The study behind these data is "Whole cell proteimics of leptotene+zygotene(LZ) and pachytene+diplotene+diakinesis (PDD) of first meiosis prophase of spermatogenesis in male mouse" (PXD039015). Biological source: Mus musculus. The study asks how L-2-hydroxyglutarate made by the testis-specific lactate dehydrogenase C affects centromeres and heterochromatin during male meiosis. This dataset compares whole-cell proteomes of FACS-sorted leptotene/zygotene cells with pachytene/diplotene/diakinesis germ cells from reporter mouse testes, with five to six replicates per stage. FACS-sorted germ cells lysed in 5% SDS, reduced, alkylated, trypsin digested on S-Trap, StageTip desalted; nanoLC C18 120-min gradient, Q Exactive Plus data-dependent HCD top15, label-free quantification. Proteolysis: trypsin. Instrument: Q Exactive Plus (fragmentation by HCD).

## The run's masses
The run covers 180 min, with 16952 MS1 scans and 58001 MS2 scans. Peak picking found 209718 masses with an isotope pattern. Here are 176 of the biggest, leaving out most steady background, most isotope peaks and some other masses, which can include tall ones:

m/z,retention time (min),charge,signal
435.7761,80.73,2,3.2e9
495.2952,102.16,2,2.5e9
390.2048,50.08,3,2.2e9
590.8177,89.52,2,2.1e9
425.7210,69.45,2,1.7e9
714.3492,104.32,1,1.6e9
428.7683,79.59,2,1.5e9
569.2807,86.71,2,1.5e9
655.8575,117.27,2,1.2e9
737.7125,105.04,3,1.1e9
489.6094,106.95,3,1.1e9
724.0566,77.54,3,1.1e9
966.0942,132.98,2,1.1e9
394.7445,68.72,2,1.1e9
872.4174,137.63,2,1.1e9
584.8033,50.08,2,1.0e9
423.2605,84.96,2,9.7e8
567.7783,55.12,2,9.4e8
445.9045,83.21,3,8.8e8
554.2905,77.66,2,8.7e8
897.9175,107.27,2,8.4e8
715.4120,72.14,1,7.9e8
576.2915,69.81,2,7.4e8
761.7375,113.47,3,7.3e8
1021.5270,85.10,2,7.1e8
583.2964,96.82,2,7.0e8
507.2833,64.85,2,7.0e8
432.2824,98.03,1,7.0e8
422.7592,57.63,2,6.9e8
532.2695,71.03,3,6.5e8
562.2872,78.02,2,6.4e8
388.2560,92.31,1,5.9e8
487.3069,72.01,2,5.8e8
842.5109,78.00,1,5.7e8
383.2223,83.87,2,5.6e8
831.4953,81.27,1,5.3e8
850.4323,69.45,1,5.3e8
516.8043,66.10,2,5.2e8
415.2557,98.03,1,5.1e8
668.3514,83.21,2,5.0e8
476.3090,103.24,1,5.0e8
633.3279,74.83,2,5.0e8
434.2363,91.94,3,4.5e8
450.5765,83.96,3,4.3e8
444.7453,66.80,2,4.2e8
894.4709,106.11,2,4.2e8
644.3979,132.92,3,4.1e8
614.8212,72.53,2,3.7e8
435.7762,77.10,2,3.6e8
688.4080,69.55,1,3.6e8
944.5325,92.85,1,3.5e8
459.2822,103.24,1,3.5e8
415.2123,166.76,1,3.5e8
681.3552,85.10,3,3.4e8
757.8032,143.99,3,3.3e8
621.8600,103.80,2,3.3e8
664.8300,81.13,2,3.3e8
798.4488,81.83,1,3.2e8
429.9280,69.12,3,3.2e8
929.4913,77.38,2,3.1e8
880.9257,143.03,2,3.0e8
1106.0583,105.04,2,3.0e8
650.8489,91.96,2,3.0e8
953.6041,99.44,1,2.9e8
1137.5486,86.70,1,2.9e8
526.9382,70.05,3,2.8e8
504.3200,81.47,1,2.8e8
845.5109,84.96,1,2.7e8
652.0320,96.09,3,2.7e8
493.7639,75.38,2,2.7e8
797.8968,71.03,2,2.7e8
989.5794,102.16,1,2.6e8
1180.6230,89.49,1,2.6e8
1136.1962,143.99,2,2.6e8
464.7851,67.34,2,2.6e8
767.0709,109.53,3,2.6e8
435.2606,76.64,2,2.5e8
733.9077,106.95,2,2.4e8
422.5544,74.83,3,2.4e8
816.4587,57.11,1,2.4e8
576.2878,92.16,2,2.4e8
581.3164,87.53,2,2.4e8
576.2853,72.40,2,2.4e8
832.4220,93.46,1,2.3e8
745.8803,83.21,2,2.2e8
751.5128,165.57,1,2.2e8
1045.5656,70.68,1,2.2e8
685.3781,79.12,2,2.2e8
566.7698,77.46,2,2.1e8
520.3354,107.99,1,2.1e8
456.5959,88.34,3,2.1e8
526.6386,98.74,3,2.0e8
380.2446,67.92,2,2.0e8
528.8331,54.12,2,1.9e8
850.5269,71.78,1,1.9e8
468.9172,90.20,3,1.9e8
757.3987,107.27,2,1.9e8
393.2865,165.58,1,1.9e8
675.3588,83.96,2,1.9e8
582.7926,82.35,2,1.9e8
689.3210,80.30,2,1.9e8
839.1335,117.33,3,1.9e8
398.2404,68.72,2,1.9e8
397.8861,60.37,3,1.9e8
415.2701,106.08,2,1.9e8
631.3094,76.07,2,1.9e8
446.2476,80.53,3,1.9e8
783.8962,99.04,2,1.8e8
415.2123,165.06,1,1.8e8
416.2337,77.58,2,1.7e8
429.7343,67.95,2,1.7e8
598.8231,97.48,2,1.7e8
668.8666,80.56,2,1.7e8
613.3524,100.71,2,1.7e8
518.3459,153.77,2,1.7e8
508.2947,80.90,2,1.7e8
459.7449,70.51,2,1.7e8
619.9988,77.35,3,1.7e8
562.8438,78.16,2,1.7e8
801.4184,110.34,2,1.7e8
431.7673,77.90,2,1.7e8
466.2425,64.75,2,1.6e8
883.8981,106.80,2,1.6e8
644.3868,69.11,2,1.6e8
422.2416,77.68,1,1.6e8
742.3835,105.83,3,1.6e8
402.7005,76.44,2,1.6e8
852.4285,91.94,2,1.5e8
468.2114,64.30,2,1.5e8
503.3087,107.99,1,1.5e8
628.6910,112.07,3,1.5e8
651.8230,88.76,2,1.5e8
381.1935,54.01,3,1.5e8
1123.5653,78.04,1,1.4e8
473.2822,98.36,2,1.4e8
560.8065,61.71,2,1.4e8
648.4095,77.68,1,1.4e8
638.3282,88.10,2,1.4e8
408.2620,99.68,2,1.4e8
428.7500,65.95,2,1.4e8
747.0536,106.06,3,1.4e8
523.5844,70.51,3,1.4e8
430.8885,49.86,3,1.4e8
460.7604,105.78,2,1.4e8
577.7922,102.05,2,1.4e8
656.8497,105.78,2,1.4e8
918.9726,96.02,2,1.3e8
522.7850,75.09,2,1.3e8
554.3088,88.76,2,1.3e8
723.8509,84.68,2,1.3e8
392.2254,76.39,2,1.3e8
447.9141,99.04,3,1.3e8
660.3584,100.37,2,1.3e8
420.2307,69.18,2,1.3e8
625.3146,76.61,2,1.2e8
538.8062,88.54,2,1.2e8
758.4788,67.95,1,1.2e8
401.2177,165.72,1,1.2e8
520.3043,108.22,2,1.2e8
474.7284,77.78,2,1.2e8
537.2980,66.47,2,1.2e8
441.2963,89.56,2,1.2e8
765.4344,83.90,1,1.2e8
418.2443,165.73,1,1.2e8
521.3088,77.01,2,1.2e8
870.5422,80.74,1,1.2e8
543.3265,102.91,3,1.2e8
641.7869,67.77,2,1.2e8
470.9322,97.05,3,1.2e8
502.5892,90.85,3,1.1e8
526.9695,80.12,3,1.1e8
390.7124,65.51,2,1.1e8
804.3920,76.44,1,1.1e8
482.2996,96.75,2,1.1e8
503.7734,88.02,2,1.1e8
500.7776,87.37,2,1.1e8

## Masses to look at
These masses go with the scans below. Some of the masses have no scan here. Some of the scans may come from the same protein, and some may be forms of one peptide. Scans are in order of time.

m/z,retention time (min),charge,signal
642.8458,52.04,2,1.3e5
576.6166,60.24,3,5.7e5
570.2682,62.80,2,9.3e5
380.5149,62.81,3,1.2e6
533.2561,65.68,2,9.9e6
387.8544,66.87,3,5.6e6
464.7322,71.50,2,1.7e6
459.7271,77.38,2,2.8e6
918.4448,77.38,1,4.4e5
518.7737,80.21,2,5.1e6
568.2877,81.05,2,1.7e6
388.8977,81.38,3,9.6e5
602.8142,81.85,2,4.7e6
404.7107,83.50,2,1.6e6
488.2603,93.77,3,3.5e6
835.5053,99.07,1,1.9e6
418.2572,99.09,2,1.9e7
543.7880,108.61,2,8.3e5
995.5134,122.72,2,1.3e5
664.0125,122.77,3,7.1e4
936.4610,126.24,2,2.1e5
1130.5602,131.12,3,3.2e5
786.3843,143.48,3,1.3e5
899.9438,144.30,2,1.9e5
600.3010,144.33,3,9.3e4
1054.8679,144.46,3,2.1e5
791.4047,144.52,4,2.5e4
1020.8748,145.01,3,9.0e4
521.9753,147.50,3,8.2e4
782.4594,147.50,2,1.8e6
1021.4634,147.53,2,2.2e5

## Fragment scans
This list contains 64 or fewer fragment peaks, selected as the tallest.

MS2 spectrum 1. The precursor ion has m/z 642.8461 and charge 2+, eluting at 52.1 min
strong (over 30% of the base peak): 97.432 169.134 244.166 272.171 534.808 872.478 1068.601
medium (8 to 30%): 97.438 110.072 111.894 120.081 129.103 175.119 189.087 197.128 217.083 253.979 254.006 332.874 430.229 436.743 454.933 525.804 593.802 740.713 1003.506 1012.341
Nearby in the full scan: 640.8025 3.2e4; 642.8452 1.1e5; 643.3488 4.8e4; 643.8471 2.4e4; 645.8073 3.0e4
Peak identities: 244.17 = y2 | 430.23 = y4 | 872.48 = y8 | 436.74 = y8++ | 1068.60 = y10 | 534.81 = y10++ | 217.08 = b2 | 129.10 = y1-H2O | 525.80 = y10-H2O++ | 189.09 = a2 | 169.13 = internal PV-CO | 197.13 = internal PV
Ranking:
* SEPVSVQKGEPK [0.90]
Protein: PDZ and LIM domain protein 5 (Pdlim5, Q8CI51)

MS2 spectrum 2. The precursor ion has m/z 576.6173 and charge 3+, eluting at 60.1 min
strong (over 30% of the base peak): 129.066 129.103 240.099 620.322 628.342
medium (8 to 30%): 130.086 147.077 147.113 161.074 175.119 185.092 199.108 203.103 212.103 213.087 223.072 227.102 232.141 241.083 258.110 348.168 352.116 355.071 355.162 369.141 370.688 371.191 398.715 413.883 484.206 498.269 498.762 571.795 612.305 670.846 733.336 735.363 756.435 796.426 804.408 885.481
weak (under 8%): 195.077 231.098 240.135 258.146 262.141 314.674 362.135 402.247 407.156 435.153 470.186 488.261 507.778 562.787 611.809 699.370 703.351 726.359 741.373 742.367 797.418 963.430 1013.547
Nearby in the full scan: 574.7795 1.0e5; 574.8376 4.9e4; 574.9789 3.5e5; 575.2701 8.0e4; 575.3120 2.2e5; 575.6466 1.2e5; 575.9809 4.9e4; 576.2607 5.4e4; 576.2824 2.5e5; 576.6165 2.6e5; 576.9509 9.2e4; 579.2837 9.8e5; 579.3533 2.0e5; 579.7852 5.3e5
Peak identities: 175.12 = y1 | 402.25 = y3 | 628.34 = y5 | 314.67 = y5++ | 756.44 = y6 | 885.48 = y7 | 1013.55 = y8 | 571.80 = y9++ | 620.32 = y10++ | 670.85 = y11++ | 735.36 = y12++ | 258.11 = b2 | 498.27 = y8-H2O++ | 498.76 = y8-NH3++ | 562.79 = y9-H2O++ | 611.81 = y10-NH3++ | 726.36 = y12-H2O++ | 240.10 = b2-H2O | 241.08 = b2-NH3 | 369.14 = b3-H2O | 470.19 = b4-H2O | 199.11 = internal TP | 203.10 = internal ET-CO | 213.09 = internal ET-H2O | 227.10 = internal PE | 231.10 = internal ET | 240.14 = internal EK-H2O | 258.15 = internal EK | 355.16 = internal PEQ | 484.21 = internal PEQE | 612.31 = internal PEQEK
Ranking:
* EQETPEQEKPEVQR via the M+1 peak [0.99]
Protein: H2B.W histone 2 (H2bw2, Q9DAB5)

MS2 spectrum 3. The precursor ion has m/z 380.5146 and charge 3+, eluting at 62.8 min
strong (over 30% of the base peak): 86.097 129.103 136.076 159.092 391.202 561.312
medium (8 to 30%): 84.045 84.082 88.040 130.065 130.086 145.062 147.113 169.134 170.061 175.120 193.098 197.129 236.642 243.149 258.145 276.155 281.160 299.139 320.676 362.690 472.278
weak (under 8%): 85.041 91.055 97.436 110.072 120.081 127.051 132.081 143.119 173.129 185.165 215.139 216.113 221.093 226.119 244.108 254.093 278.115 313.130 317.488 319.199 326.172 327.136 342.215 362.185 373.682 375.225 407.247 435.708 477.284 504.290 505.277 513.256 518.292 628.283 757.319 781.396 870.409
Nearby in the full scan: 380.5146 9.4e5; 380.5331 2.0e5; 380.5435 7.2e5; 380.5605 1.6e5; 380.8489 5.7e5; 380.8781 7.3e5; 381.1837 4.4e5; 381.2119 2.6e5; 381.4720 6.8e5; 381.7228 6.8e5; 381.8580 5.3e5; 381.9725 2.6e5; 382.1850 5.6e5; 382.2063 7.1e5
Peak identities: 175.12 = y1 | 504.29 = y4 | 561.31 = y5 | 281.16 = y5++ | 362.69 = y6++ | 781.40 = y7 | 391.20 = y7++ | 88.04 = a1 | 145.06 = a2 | 278.12 = internal GYG | 84.08 = imm K-NH3 | 136.08 = imm Y | 159.09 = imm W
Ranking:
* DGWGYGSNKR [0.99]
Protein: Scaffold attachment factor B1 (Safb, D3YXK2)

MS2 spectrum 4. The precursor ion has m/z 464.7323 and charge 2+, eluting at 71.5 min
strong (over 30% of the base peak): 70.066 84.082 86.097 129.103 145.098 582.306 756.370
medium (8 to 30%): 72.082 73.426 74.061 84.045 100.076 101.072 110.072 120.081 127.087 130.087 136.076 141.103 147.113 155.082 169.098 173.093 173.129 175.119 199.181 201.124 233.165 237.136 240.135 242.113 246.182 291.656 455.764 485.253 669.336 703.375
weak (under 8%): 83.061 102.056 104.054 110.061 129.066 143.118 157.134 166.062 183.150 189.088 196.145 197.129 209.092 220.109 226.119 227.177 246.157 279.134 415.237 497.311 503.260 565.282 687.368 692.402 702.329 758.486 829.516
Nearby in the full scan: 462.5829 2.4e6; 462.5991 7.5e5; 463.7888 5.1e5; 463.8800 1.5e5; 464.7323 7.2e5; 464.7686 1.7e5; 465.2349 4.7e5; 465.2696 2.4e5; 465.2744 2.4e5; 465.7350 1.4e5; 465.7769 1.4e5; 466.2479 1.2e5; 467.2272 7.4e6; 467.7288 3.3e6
Peak identities: 175.12 = y1 | 485.25 = y3 | 582.31 = y4 | 291.66 = y4++ | 669.34 = y5 | 756.37 = y6 | 173.09 = b2 | 565.28 = y4-NH3 | 155.08 = b2-H2O | 242.11 = b3-H2O | 145.10 = a2 | 70.07 = imm P | 74.06 = imm T | 120.08 = imm F | 136.08 = imm Y
Ranking:
* ATSSPFYR [0.99]
Protein: Large ribosomal subunit protein uL24m (Mrpl24, Q9CQ06)

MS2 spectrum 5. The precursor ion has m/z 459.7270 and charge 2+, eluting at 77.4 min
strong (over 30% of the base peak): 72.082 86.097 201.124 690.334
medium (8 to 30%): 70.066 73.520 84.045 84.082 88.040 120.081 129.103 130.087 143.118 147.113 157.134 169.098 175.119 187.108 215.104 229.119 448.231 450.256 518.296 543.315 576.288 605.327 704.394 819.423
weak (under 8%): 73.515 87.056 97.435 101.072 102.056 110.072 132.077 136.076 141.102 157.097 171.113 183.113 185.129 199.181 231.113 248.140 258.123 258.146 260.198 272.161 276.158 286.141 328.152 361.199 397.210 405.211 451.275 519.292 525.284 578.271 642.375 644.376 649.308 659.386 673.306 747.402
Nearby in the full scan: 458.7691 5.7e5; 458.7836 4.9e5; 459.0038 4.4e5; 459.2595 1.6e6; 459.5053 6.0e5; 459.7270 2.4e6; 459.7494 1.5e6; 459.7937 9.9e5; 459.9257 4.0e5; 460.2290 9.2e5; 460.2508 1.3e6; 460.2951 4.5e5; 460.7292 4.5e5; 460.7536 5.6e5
Peak identities: 175.12 = y1 | 361.20 = y2 | 448.23 = y3 | 576.29 = y4 | 690.33 = y5 | 229.12 = b2 | 673.31 = y5-NH3 | 88.04 = a1 | 201.12 = a2 | 84.05 = imm Q-NH3 | 86.10 = imm L/I | 87.06 = imm N | 101.07 = imm Q
Ranking:
* DLNQSWR [0.99]
Protein: Ott protein (Ott, Q62012)

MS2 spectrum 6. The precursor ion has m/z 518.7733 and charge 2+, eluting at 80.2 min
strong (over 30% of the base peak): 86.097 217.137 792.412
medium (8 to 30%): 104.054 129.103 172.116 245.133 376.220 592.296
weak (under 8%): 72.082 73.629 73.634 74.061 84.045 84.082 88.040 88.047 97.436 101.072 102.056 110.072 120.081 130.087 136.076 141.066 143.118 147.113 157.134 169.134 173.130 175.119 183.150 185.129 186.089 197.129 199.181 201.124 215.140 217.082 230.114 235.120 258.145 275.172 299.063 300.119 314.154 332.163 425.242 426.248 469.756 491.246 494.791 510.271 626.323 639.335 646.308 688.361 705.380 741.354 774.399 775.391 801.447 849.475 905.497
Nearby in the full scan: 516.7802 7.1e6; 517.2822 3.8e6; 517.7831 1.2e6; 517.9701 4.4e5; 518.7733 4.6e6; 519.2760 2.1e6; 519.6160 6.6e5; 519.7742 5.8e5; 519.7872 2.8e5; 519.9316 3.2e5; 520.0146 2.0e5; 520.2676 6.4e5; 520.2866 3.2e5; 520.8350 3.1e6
Peak identities: 147.11 = y1 | 275.17 = y2 | 376.22 = y3 | 491.25 = y4 | 592.30 = y5 | 705.38 = y6 | 792.41 = y7 | 905.50 = y8 | 245.13 = b2 | 332.16 = b3 | 129.10 = y1-H2O | 130.09 = y1-NH3 | 258.15 = y2-NH3 | 774.40 = y7-H2O | 775.39 = y7-NH3 | 314.15 = b3-H2O | 217.14 = a2 | 173.13 = internal IS-CO | 197.13 = internal LT-H2O | 201.12 = internal IS | 215.14 = internal LT | 217.08 = internal TD | 230.11 = internal TQ | 74.06 = imm T | 84.05 = imm Q-NH3 | 84.08 = imm K-NH3 | 86.10 = imm L/I | 88.04 = imm D | 101.07 = imm Q | 104.05 = imm M
Ranking:
* MISLTDTQK [0.99]
Protein: Vesicle transport protein GOT1B (Golt1b, Q9CR60)

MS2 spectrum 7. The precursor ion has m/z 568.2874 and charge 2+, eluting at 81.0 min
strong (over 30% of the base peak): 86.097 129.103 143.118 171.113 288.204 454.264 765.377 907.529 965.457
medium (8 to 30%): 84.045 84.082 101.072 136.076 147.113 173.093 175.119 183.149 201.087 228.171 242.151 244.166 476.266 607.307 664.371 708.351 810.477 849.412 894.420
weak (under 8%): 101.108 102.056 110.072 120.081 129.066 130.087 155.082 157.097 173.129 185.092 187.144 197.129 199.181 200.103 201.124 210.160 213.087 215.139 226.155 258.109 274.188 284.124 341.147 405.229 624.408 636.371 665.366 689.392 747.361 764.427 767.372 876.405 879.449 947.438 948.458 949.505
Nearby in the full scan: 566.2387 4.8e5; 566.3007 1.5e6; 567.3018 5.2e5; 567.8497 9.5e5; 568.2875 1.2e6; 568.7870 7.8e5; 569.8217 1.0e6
Peak identities: 175.12 = y1 | 274.19 = y2 | 405.23 = y3 | 476.27 = y4 | 607.31 = y5 | 708.35 = y6 | 765.38 = y7 | 894.42 = y8 | 965.46 = y9 | 171.11 = b2 | 242.15 = b3 | 747.36 = y7-H2O | 876.41 = y8-H2O | 947.44 = y9-H2O | 143.12 = a2 | 173.09 = internal AE-CO | 201.09 = internal AE | 258.11 = internal AEG | 84.05 = imm E-H2O | 102.06 = imm E
Ranking:
* AVAEGTMAMVR [0.99]
Protein: H2B.W histone 2 (H2bw2, Q9DAB5)

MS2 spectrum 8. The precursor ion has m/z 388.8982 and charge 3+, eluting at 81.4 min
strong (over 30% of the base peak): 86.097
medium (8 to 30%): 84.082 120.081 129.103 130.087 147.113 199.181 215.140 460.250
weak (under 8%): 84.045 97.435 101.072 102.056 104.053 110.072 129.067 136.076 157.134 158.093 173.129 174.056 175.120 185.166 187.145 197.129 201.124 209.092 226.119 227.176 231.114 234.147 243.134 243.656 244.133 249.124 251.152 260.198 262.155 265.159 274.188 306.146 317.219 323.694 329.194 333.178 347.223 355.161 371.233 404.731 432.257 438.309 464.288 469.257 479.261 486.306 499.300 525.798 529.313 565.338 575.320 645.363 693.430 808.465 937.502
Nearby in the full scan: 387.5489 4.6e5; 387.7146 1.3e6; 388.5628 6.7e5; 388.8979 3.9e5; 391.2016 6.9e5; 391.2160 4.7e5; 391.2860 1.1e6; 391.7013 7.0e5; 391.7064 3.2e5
Peak identities: 147.11 = y1 | 260.20 = y2 | 317.22 = y3 | 464.29 = y4 | 565.34 = y5 | 693.43 = y6 | 347.22 = y6++ | 808.47 = y7 | 404.73 = y7++ | 937.50 = y8 | 469.26 = y8++ | 525.80 = y9++ | 227.18 = b2 | 129.10 = y1-H2O | 130.09 = y1-NH3 | 460.25 = y8-H2O++ | 199.18 = a2 | 215.14 = internal IE-CO | 231.11 = internal TF-H2O | 243.13 = internal IE | 249.12 = internal TF | 306.15 = internal TFG | 84.05 = imm E-H2O | 84.08 = imm K-NH3 | 86.10 = imm L/I | 102.06 = imm E | 120.08 = imm F
Ranking:
* IIEDKTFGLK via the M+1 peak [0.90]
Protein: Zinc finger CCCH domain-containing protein 15 (Zc3h15, Q3TIV5)

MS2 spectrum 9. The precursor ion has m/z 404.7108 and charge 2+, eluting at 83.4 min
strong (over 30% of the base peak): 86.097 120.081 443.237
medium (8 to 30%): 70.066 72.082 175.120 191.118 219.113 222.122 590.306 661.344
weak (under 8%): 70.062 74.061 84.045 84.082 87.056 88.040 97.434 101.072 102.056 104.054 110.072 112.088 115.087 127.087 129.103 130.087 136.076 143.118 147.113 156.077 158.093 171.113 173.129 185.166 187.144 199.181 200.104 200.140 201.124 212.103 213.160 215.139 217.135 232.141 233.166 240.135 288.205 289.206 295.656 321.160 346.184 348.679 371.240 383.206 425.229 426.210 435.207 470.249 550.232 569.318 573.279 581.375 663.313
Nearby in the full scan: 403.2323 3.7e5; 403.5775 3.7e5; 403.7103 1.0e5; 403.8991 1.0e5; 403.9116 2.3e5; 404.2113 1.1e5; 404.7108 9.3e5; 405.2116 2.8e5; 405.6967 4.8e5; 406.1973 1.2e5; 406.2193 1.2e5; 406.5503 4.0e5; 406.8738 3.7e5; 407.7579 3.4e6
Peak identities: 175.12 = y1 | 232.14 = y2 | 346.18 = y3 | 443.24 = y4 | 222.12 = y4++ | 590.31 = y5 | 295.66 = y5++ | 661.34 = y6 | 219.11 = b2 | 158.09 = y1-NH3 | 425.23 = y4-H2O | 426.21 = y4-NH3 | 573.28 = y5-NH3 | 191.12 = a2 | 212.10 = internal PN | 70.07 = imm P | 87.06 = imm N | 112.09 = imm R-NH3 | 120.08 = imm F
Ranking:
* FAFPNGR [0.99]
Protein: Galactosylceramide sulfotransferase (Gal3st1, Q9JHE4)

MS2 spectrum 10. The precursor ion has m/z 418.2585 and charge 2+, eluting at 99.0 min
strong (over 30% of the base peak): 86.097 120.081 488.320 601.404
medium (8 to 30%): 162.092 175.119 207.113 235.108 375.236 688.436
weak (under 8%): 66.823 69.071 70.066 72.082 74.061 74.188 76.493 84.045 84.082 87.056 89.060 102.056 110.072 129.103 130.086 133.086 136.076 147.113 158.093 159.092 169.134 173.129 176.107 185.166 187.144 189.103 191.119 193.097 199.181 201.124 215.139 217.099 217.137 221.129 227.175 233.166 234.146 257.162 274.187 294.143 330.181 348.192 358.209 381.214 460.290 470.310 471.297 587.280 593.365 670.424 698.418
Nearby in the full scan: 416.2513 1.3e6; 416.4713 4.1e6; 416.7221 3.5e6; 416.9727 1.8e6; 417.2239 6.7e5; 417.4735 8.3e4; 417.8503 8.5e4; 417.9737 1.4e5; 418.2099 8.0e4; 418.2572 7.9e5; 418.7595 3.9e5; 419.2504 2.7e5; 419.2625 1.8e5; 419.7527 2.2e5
Peak identities: 175.12 = y1 | 274.19 = y2 | 375.24 = y3 | 488.32 = y4 | 601.40 = y5 | 688.44 = y6 | 235.11 = b2 | 348.19 = b3 | 158.09 = y1-NH3 | 257.16 = y2-NH3 | 358.21 = y3-NH3 | 470.31 = y4-H2O | 471.30 = y4-NH3 | 670.42 = y6-H2O | 217.10 = b2-H2O | 330.18 = b3-H2O | 207.11 = a2 | 173.13 = internal SI-CO | 187.14 = internal LT-CO | 199.18 = internal IL-CO | 201.12 = internal SI | 215.14 = internal LT | 227.18 = internal IL | 72.08 = imm V | 74.06 = imm T | 86.10 = imm L/I | 120.08 = imm F
Ranking:
* FSILTVR [0.99]
Protein: Chymotrypsinogen B (P00767, Bos taurus), a common contaminant

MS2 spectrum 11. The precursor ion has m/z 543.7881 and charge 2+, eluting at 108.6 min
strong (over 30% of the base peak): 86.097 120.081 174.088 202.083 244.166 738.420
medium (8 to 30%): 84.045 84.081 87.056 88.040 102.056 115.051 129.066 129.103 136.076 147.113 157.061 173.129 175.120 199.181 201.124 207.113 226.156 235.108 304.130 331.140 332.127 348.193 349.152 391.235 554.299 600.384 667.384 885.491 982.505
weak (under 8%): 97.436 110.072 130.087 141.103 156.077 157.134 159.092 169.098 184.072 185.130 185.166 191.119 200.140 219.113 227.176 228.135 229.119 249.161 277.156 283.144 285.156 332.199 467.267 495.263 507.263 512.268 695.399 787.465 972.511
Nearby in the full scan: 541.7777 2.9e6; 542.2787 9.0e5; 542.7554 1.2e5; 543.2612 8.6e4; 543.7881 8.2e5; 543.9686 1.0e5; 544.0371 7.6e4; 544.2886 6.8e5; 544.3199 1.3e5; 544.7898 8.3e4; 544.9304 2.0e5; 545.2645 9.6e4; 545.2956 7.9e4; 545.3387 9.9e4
Peak identities: 147.11 = y1 | 244.17 = y2 | 391.24 = y3 | 554.30 = y4 | 667.38 = y5 | 738.42 = y6 | 885.49 = y7 | 202.08 = b2 | 349.15 = b3 | 129.10 = y1-H2O | 130.09 = y1-NH3 | 226.16 = y2-H2O | 184.07 = b2-H2O | 331.14 = b3-H2O | 332.13 = b3-NH3 | 87.06 = a1 | 174.09 = a2 | 157.13 = internal AI-CO | 185.13 = internal AI | 191.12 = internal FA-CO | 207.11 = internal SF-CO | 219.11 = internal FA | 235.11 = internal SF | 249.16 = internal IY-CO | 277.16 = internal IY | 332.20 = internal FAI | 348.19 = internal AIY | 495.26 = internal FAIY | 84.08 = imm K-NH3 | 86.10 = imm L/I | 120.08 = imm F | 136.08 = imm Y
Ranking:
* NSFAIYFPK [0.99]
Protein: H2B.W histone 2 (H2bw2, Q9DAB5)

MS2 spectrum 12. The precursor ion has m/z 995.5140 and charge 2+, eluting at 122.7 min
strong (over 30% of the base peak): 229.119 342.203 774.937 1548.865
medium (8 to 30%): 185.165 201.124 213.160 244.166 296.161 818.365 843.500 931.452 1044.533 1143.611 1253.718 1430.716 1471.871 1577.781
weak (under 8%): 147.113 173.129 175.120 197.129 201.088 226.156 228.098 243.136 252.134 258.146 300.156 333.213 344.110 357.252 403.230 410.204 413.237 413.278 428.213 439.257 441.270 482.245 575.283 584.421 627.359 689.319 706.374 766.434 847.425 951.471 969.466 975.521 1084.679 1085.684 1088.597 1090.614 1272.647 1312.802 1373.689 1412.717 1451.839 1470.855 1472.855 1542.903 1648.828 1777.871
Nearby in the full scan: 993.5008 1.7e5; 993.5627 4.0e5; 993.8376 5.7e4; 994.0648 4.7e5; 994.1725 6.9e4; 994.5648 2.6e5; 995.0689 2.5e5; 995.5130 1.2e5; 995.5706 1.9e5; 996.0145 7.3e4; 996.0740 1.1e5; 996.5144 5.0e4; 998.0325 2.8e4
Peak identities: 175.12 = y1 | 403.23 = y3 | 575.28 = y5 | 689.32 = y6 | 818.37 = y7 | 931.45 = y8 | 1044.53 = y9 | 1143.61 = y10 | 1272.65 = y11 | 1373.69 = y12 | 1430.72 = y13 | 1577.78 = y14 | 1648.83 = y15 | 1777.87 = y16 | 213.16 = b2 | 342.20 = b3 | 413.24 = b4 | 847.43 = b8 | 1412.72 = y13-H2O | 185.17 = a2 | 300.16 = internal VEA
Ranking:
* IVEAFGTEVLLENGDIDR [0.99]
Protein: Dephospho-CoA kinase domain-containing protein (Dcakd, Q8BHC4)
Likely interfering peptide: VELVPPTPAEIPTAIQSVK (2+, m/z 995.07): 147.11 = y1 | 229.12 = b2 | 333.21 = y3 | 441.27 = b4 | 843.50 = y8 | 1253.72 = y12 | 1548.87 = y15

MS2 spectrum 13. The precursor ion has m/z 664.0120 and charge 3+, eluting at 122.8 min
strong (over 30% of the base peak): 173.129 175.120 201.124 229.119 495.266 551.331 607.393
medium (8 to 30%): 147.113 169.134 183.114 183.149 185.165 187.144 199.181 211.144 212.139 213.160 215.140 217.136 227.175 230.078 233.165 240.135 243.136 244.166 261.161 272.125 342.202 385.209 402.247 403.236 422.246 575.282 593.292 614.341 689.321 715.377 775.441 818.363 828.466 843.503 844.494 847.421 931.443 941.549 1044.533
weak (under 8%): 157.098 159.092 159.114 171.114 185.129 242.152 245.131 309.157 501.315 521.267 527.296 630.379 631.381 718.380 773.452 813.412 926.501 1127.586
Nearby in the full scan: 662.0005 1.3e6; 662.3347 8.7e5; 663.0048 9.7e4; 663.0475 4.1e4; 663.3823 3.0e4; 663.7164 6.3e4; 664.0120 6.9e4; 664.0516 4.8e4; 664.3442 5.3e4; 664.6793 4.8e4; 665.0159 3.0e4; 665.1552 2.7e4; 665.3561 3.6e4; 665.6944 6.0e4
Same neutral mass as scan 12, in a different charge state and at about the same time. The peaks in common include scan 12's b8, y1, y3, y5, y6, y7, y8 and y9.
Peak identities: 175.12 = y1 | 403.24 = y3 | 575.28 = y5 | 689.32 = y6 | 818.36 = y7 | 931.44 = y8 | 1044.53 = y9 | 593.29 = y16+++ | 213.16 = b2 | 342.20 = b3 | 718.38 = b7 | 847.42 = b8 | 185.17 = a2
Ranking:
* IVEAFGTEVLLENGDIDR [0.99]
Protein: Dephospho-CoA kinase domain-containing protein (Dcakd, Q8BHC4)

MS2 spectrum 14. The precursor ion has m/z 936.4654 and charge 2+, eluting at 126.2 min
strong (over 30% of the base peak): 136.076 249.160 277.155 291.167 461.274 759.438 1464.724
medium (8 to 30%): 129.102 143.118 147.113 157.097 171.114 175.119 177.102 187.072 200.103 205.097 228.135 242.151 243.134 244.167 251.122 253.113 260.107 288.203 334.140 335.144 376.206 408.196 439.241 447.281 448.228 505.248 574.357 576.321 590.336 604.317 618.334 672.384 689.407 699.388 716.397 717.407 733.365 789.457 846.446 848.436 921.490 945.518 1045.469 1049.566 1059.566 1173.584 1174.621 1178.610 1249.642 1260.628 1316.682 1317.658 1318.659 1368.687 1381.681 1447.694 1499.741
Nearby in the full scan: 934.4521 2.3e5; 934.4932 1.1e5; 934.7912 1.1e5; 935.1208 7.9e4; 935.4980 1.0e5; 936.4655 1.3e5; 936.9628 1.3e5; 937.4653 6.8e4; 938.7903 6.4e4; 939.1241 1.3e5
Peak identities: 147.11 = y1 | 291.17 = y3 | 461.27 = y5 | 574.36 = y6 | 759.44 = y8 | 945.52 = y9 | 1059.57 = y10 | 1260.63 = y12 | 1317.66 = y13 | 1464.72 = y14 | 277.16 = b2 | 408.20 = b3 | 129.10 = y1-H2O | 1447.69 = y14-NH3 | 249.16 = a2 | 143.12 = internal LG-CO | 171.11 = internal LG | 177.10 = internal FG-CO | 205.10 = internal FG | 228.14 = internal GLG | 242.15 = internal QL | 136.08 = imm Y | 1318.66 = y13 isotope
Ranking:
* LYMFGSNNWGQLGLGSK [0.99]
Protein: X-linked retinitis pigmentosa GTPase regulator (Rpgr, Q9R0X5)

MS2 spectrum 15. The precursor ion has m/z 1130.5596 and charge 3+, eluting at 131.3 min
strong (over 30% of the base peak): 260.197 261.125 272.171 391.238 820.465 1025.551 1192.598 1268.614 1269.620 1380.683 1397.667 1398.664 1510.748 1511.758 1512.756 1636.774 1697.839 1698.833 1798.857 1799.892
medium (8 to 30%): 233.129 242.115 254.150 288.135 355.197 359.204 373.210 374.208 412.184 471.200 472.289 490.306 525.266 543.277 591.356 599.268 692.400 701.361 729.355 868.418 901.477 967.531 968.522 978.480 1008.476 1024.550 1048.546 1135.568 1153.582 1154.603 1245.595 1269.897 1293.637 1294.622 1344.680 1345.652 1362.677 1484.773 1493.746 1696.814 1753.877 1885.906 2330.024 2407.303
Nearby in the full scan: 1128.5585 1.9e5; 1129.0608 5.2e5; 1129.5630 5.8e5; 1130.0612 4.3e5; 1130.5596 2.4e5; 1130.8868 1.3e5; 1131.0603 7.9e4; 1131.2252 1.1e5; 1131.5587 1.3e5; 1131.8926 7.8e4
Peak identities: 272.17 = y2 | 359.20 = y3 | 472.29 = y4 | 701.36 = y6 | 901.48 = y8 | 1048.55 = y9 | 1135.57 = y10 | 1192.60 = y11 | 1293.64 = y12 | 1380.68 = y13 | 1493.75 = y14 | 1753.88 = y16 | 1268.61 = y22++ | 1245.60 = b11 | 1344.68 = b12 | 1636.77 = b14 | 1362.68 = y13-H2O | 254.15 = b3-H2O | 355.20 = internal EPK | 374.21 = internal PYI
Ranking:
* LGTIDEPKFEDVYEPYISTGSFSINDLSPR [0.99]
Protein: X-linked retinitis pigmentosa GTPase regulator (Rpgr, Q9R0X5)

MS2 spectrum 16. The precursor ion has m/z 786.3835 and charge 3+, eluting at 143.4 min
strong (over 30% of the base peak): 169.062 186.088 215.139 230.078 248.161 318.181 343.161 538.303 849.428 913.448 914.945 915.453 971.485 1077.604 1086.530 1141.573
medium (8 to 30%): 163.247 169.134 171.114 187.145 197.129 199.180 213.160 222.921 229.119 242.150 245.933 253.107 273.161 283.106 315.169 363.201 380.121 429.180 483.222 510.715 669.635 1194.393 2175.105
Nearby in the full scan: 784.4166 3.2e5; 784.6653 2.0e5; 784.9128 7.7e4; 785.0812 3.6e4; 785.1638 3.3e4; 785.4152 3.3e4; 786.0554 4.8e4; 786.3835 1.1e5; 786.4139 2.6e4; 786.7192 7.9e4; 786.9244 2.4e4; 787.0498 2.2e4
Peak identities: none made
Ranking: not identified

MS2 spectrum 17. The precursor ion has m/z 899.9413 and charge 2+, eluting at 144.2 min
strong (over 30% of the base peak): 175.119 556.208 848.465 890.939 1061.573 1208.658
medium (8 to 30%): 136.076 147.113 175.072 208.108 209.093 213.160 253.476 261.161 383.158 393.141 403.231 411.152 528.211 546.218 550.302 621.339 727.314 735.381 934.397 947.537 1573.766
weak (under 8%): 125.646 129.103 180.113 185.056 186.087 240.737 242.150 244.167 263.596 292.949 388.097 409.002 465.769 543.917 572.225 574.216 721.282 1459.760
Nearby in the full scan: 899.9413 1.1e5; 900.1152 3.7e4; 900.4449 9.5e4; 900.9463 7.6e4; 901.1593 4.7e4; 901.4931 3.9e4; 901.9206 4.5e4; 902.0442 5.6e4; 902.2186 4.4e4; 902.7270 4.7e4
Peak identities: 175.12 = y1 | 403.23 = y3 | 550.30 = y4 | 621.34 = y5 | 735.38 = y6 | 848.47 = y7 | 947.54 = y8 | 1061.57 = y9 | 1208.66 = y10 | 1573.77 = y13 | 208.11 = b2-H2O | 209.09 = b2-NH3 | 411.15 = b4-NH3 | 574.22 = b5-NH3 | 721.28 = b6-NH3 | 934.40 = b8-NH3 | 890.94 = prec-H2O++ | 186.09 = internal NA | 213.16 = internal VL | 261.16 = internal FL | 136.08 = imm Y
Ranking:
* QPDSYFNVLNAFLDR [0.99]
Protein: Cysteine protease ATG4B (Atg4b, Q8BGE6)

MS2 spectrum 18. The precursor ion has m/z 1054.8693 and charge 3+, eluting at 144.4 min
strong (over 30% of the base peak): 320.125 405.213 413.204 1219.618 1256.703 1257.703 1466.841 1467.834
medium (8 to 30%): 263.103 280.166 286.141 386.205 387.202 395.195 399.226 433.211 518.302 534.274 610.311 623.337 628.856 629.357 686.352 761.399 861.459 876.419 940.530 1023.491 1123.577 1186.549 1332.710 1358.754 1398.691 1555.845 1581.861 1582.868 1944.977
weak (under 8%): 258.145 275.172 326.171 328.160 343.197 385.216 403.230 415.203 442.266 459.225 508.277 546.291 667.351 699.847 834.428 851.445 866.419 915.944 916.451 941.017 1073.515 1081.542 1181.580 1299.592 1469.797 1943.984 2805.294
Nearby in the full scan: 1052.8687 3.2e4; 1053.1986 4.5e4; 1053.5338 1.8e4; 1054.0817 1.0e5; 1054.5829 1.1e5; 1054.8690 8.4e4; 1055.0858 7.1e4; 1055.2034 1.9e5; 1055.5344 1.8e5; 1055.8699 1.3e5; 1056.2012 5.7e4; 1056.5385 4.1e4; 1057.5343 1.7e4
Peak identities: 275.17 = y2 | 403.23 = y3 | 534.27 = y4 | 761.40 = y6 | 876.42 = y7 | 1023.49 = y8 | 1219.62 = y10 | 610.31 = y10++ | 1332.71 = y11 | 263.10 = b2 | 320.13 = b3 | 433.21 = b4 | 546.29 = b5 | 866.42 = b16++ | 915.94 = b17++ | 1943.98 = b18 | 258.15 = y2-NH3 | 386.21 = y3-NH3 | 415.20 = b4-H2O | 686.35 = b7-CH4SO | 1186.55 = b11-H2O | 405.21 = a4 | 518.30 = a5 | 286.14 = internal DGI | 328.16 = internal VNN | 399.23 = internal DGIL | 459.23 = internal PVFD | 916.45 = b17++ isotope | 1944.98 = b18 isotope
Ranking:
* FDGILGM(ox)GYPHISVNNVLPVFDNLMQQK [0.90]
Protein: Cathepsin D (Ctsd, P18242)

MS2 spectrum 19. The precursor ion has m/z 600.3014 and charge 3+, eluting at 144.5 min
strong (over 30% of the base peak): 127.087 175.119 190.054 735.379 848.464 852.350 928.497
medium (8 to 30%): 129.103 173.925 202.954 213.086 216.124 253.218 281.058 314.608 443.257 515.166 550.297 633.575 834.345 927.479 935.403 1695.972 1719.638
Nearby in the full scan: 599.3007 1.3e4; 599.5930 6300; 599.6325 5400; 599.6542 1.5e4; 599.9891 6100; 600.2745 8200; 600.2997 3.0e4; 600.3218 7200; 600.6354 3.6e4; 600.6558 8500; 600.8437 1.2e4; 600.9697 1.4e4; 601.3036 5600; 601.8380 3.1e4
Same neutral mass as scan 17, at another charge and at about the same time. Shared peaks include that scan's y1, y4, y6 and y7.
Peak identities: 175.12 = y1 | 550.30 = y4 | 735.38 = y6 | 848.46 = y7 | 852.35 = b7 | 834.35 = b7-H2O | 213.09 = internal PD
Ranking:
* QPDSYFNVLNAFLDR [0.90]
Protein: Cysteine protease ATG4B (Atg4b, Q8BGE6)

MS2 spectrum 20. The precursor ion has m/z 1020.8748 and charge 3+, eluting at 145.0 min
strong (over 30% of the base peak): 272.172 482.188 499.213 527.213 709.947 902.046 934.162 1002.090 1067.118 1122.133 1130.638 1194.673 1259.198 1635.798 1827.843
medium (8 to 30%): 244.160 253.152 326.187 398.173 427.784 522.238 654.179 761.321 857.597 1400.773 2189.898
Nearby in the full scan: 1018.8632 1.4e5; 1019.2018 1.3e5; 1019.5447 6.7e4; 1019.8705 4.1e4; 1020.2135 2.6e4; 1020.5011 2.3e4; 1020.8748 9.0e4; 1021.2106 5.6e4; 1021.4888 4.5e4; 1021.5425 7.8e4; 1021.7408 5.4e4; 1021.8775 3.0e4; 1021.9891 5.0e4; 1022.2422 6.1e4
Peak identities: 272.17 = y2 | 427.78 = y7++ | 709.95 = y13++ | 902.05 = y17++ | 1002.09 = y19++ | 1130.64 = y21++ | 1194.67 = y22++ | 1259.20 = y23++ | 1122.13 = y21-NH3++ | 527.21 = b5-NH3
Ranking:
* QSDNVEQQEAEPSSLPSPLGLLSLLRPR [0.90]
Protein: ATP-binding cassette sub-family A member 2 (Abca2, P41234)

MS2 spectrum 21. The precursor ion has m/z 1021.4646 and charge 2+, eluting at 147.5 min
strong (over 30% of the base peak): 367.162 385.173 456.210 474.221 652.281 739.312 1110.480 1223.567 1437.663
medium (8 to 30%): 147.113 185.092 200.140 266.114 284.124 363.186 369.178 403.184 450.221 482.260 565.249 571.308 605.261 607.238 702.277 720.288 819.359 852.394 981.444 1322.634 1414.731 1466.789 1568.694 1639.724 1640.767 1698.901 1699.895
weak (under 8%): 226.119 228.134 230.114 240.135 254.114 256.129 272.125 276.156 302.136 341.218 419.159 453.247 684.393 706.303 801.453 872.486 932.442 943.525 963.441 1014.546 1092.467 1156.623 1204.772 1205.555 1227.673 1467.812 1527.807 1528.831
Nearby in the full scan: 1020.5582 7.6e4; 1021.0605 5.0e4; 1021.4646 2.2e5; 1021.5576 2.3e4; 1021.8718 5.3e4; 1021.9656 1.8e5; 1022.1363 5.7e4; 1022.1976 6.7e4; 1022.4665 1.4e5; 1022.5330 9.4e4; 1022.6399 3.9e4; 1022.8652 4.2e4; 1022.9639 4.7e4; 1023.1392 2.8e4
Peak identities: 147.11 = y1 | 276.16 = y2 | 363.19 = y3 | 450.22 = y4 | 565.25 = y5 | 652.28 = y6 | 739.31 = y7 | 852.39 = y8 | 981.44 = y9 | 1110.48 = y10 | 1223.57 = y11 | 1322.63 = y12 | 1437.66 = y13 | 1568.69 = y14 | 302.14 = b3 | 403.18 = b4 | 474.22 = b5 | 605.26 = b6 | 720.29 = b7 | 819.36 = b8 | 932.44 = b9 | 1092.47 = y10-H2O | 1205.56 = y11-H2O | 284.12 = b3-H2O | 385.17 = b4-H2O | 456.21 = b5-H2O | 702.28 = b7-H2O | 419.16 = internal TAMD
Ranking:
* (ac)-ASTTAMDVLEELSSDSSEK [0.99]
Protein: H2B.W histone 2 (H2bw2, Q9DAB5)

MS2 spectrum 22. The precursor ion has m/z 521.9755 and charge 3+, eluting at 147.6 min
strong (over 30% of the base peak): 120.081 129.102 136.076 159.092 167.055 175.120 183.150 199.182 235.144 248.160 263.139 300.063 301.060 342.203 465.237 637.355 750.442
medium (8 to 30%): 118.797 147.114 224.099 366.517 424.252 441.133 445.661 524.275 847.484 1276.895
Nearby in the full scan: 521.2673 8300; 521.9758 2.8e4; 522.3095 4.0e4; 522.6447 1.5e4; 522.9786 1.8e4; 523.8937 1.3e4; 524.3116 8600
Peak identities: 147.11 = y1 | 248.16 = y2 | 524.28 = y4 | 637.36 = y5 | 750.44 = y6 | 847.48 = y7 | 424.25 = y7++ | 263.14 = b2 | 129.10 = y1-H2O | 235.14 = a2 | 342.20 = internal ILD | 120.08 = imm F | 136.08 = imm Y
Ranking:
* YVILDIPLLFETK [0.99]
Protein: Dephospho-CoA kinase domain-containing protein (Dcakd, Q8BHC4)

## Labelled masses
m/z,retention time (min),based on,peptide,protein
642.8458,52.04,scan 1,SEPVSVQKGEPK,Pdlim5
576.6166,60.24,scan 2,EQETPEQEKPEVQR via the M+1 peak,H2bw2
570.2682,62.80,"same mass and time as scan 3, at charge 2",DGWGYGSNKR,Safb
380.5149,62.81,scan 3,DGWGYGSNKR,Safb
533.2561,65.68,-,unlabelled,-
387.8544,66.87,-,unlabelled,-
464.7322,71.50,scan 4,ATSSPFYR,Mrpl24
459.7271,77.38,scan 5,DLNQSWR,Ott
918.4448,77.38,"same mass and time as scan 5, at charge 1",DLNQSWR,Ott
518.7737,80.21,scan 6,MISLTDTQK,Golt1b
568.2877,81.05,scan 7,AVAEGTMAMVR,H2bw2
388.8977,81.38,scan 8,IIEDKTFGLK via the M+1 peak,Zc3h15
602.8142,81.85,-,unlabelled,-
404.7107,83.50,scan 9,FAFPNGR,Gal3st1
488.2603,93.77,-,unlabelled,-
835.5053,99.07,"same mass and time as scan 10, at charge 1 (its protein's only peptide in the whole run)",FSILTVR,"Chymotrypsinogen B (P00767) of Bos taurus, a contaminant (rests on one peptide)"
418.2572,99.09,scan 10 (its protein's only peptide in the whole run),FSILTVR,"Chymotrypsinogen B (P00767) of Bos taurus, a contaminant (rests on one peptide)"
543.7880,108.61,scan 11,NSFAIYFPK,H2bw2
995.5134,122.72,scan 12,IVEAFGTEVLLENGDIDR,Dcakd
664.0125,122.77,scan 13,IVEAFGTEVLLENGDIDR,Dcakd
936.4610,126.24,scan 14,LYMFGSNNWGQLGLGSK,Rpgr
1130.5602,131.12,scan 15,LGTIDEPKFEDVYEPYISTGSFSINDLSPR,Rpgr
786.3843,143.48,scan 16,unlabelled,-
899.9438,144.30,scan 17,QPDSYFNVLNAFLDR,Atg4b
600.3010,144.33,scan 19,QPDSYFNVLNAFLDR,Atg4b
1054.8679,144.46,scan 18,FDGILGM(ox)GYPHISVNNVLPVFDNLMQQK,Ctsd
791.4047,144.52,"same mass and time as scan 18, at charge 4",FDGILGM(ox)GYPHISVNNVLPVFDNLMQQK,Ctsd
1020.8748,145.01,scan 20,QSDNVEQQEAEPSSLPSPLGLLSLLRPR,Abca2
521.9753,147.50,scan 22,YVILDIPLLFETK,Dcakd
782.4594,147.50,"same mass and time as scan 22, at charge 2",YVILDIPLLFETK,Dcakd
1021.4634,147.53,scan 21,(ac)-ASTTAMDVLEELSSDSSEK,H2bw2

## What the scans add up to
- Scans 2, 7, 11 and 21: 4 peptides of H2B.W histone 2 (H2bw2, Q9DAB5). These scans cover residues 2-20, 98-111, 134-142 and 209-219 of its 224 residues.
- Scans 12, 13 and 22: 2 peptides of Dephospho-CoA kinase domain-containing protein (Dcakd, Q8BHC4). These scans cover residues 49-66 and 109-121 of its 231 residues.
- Scans 14 and 15: 2 peptides of X-linked retinitis pigmentosa GTPase regulator (Rpgr, Q9R0X5). These scans cover residues 56-72 and 369-398 of its 1001 residues.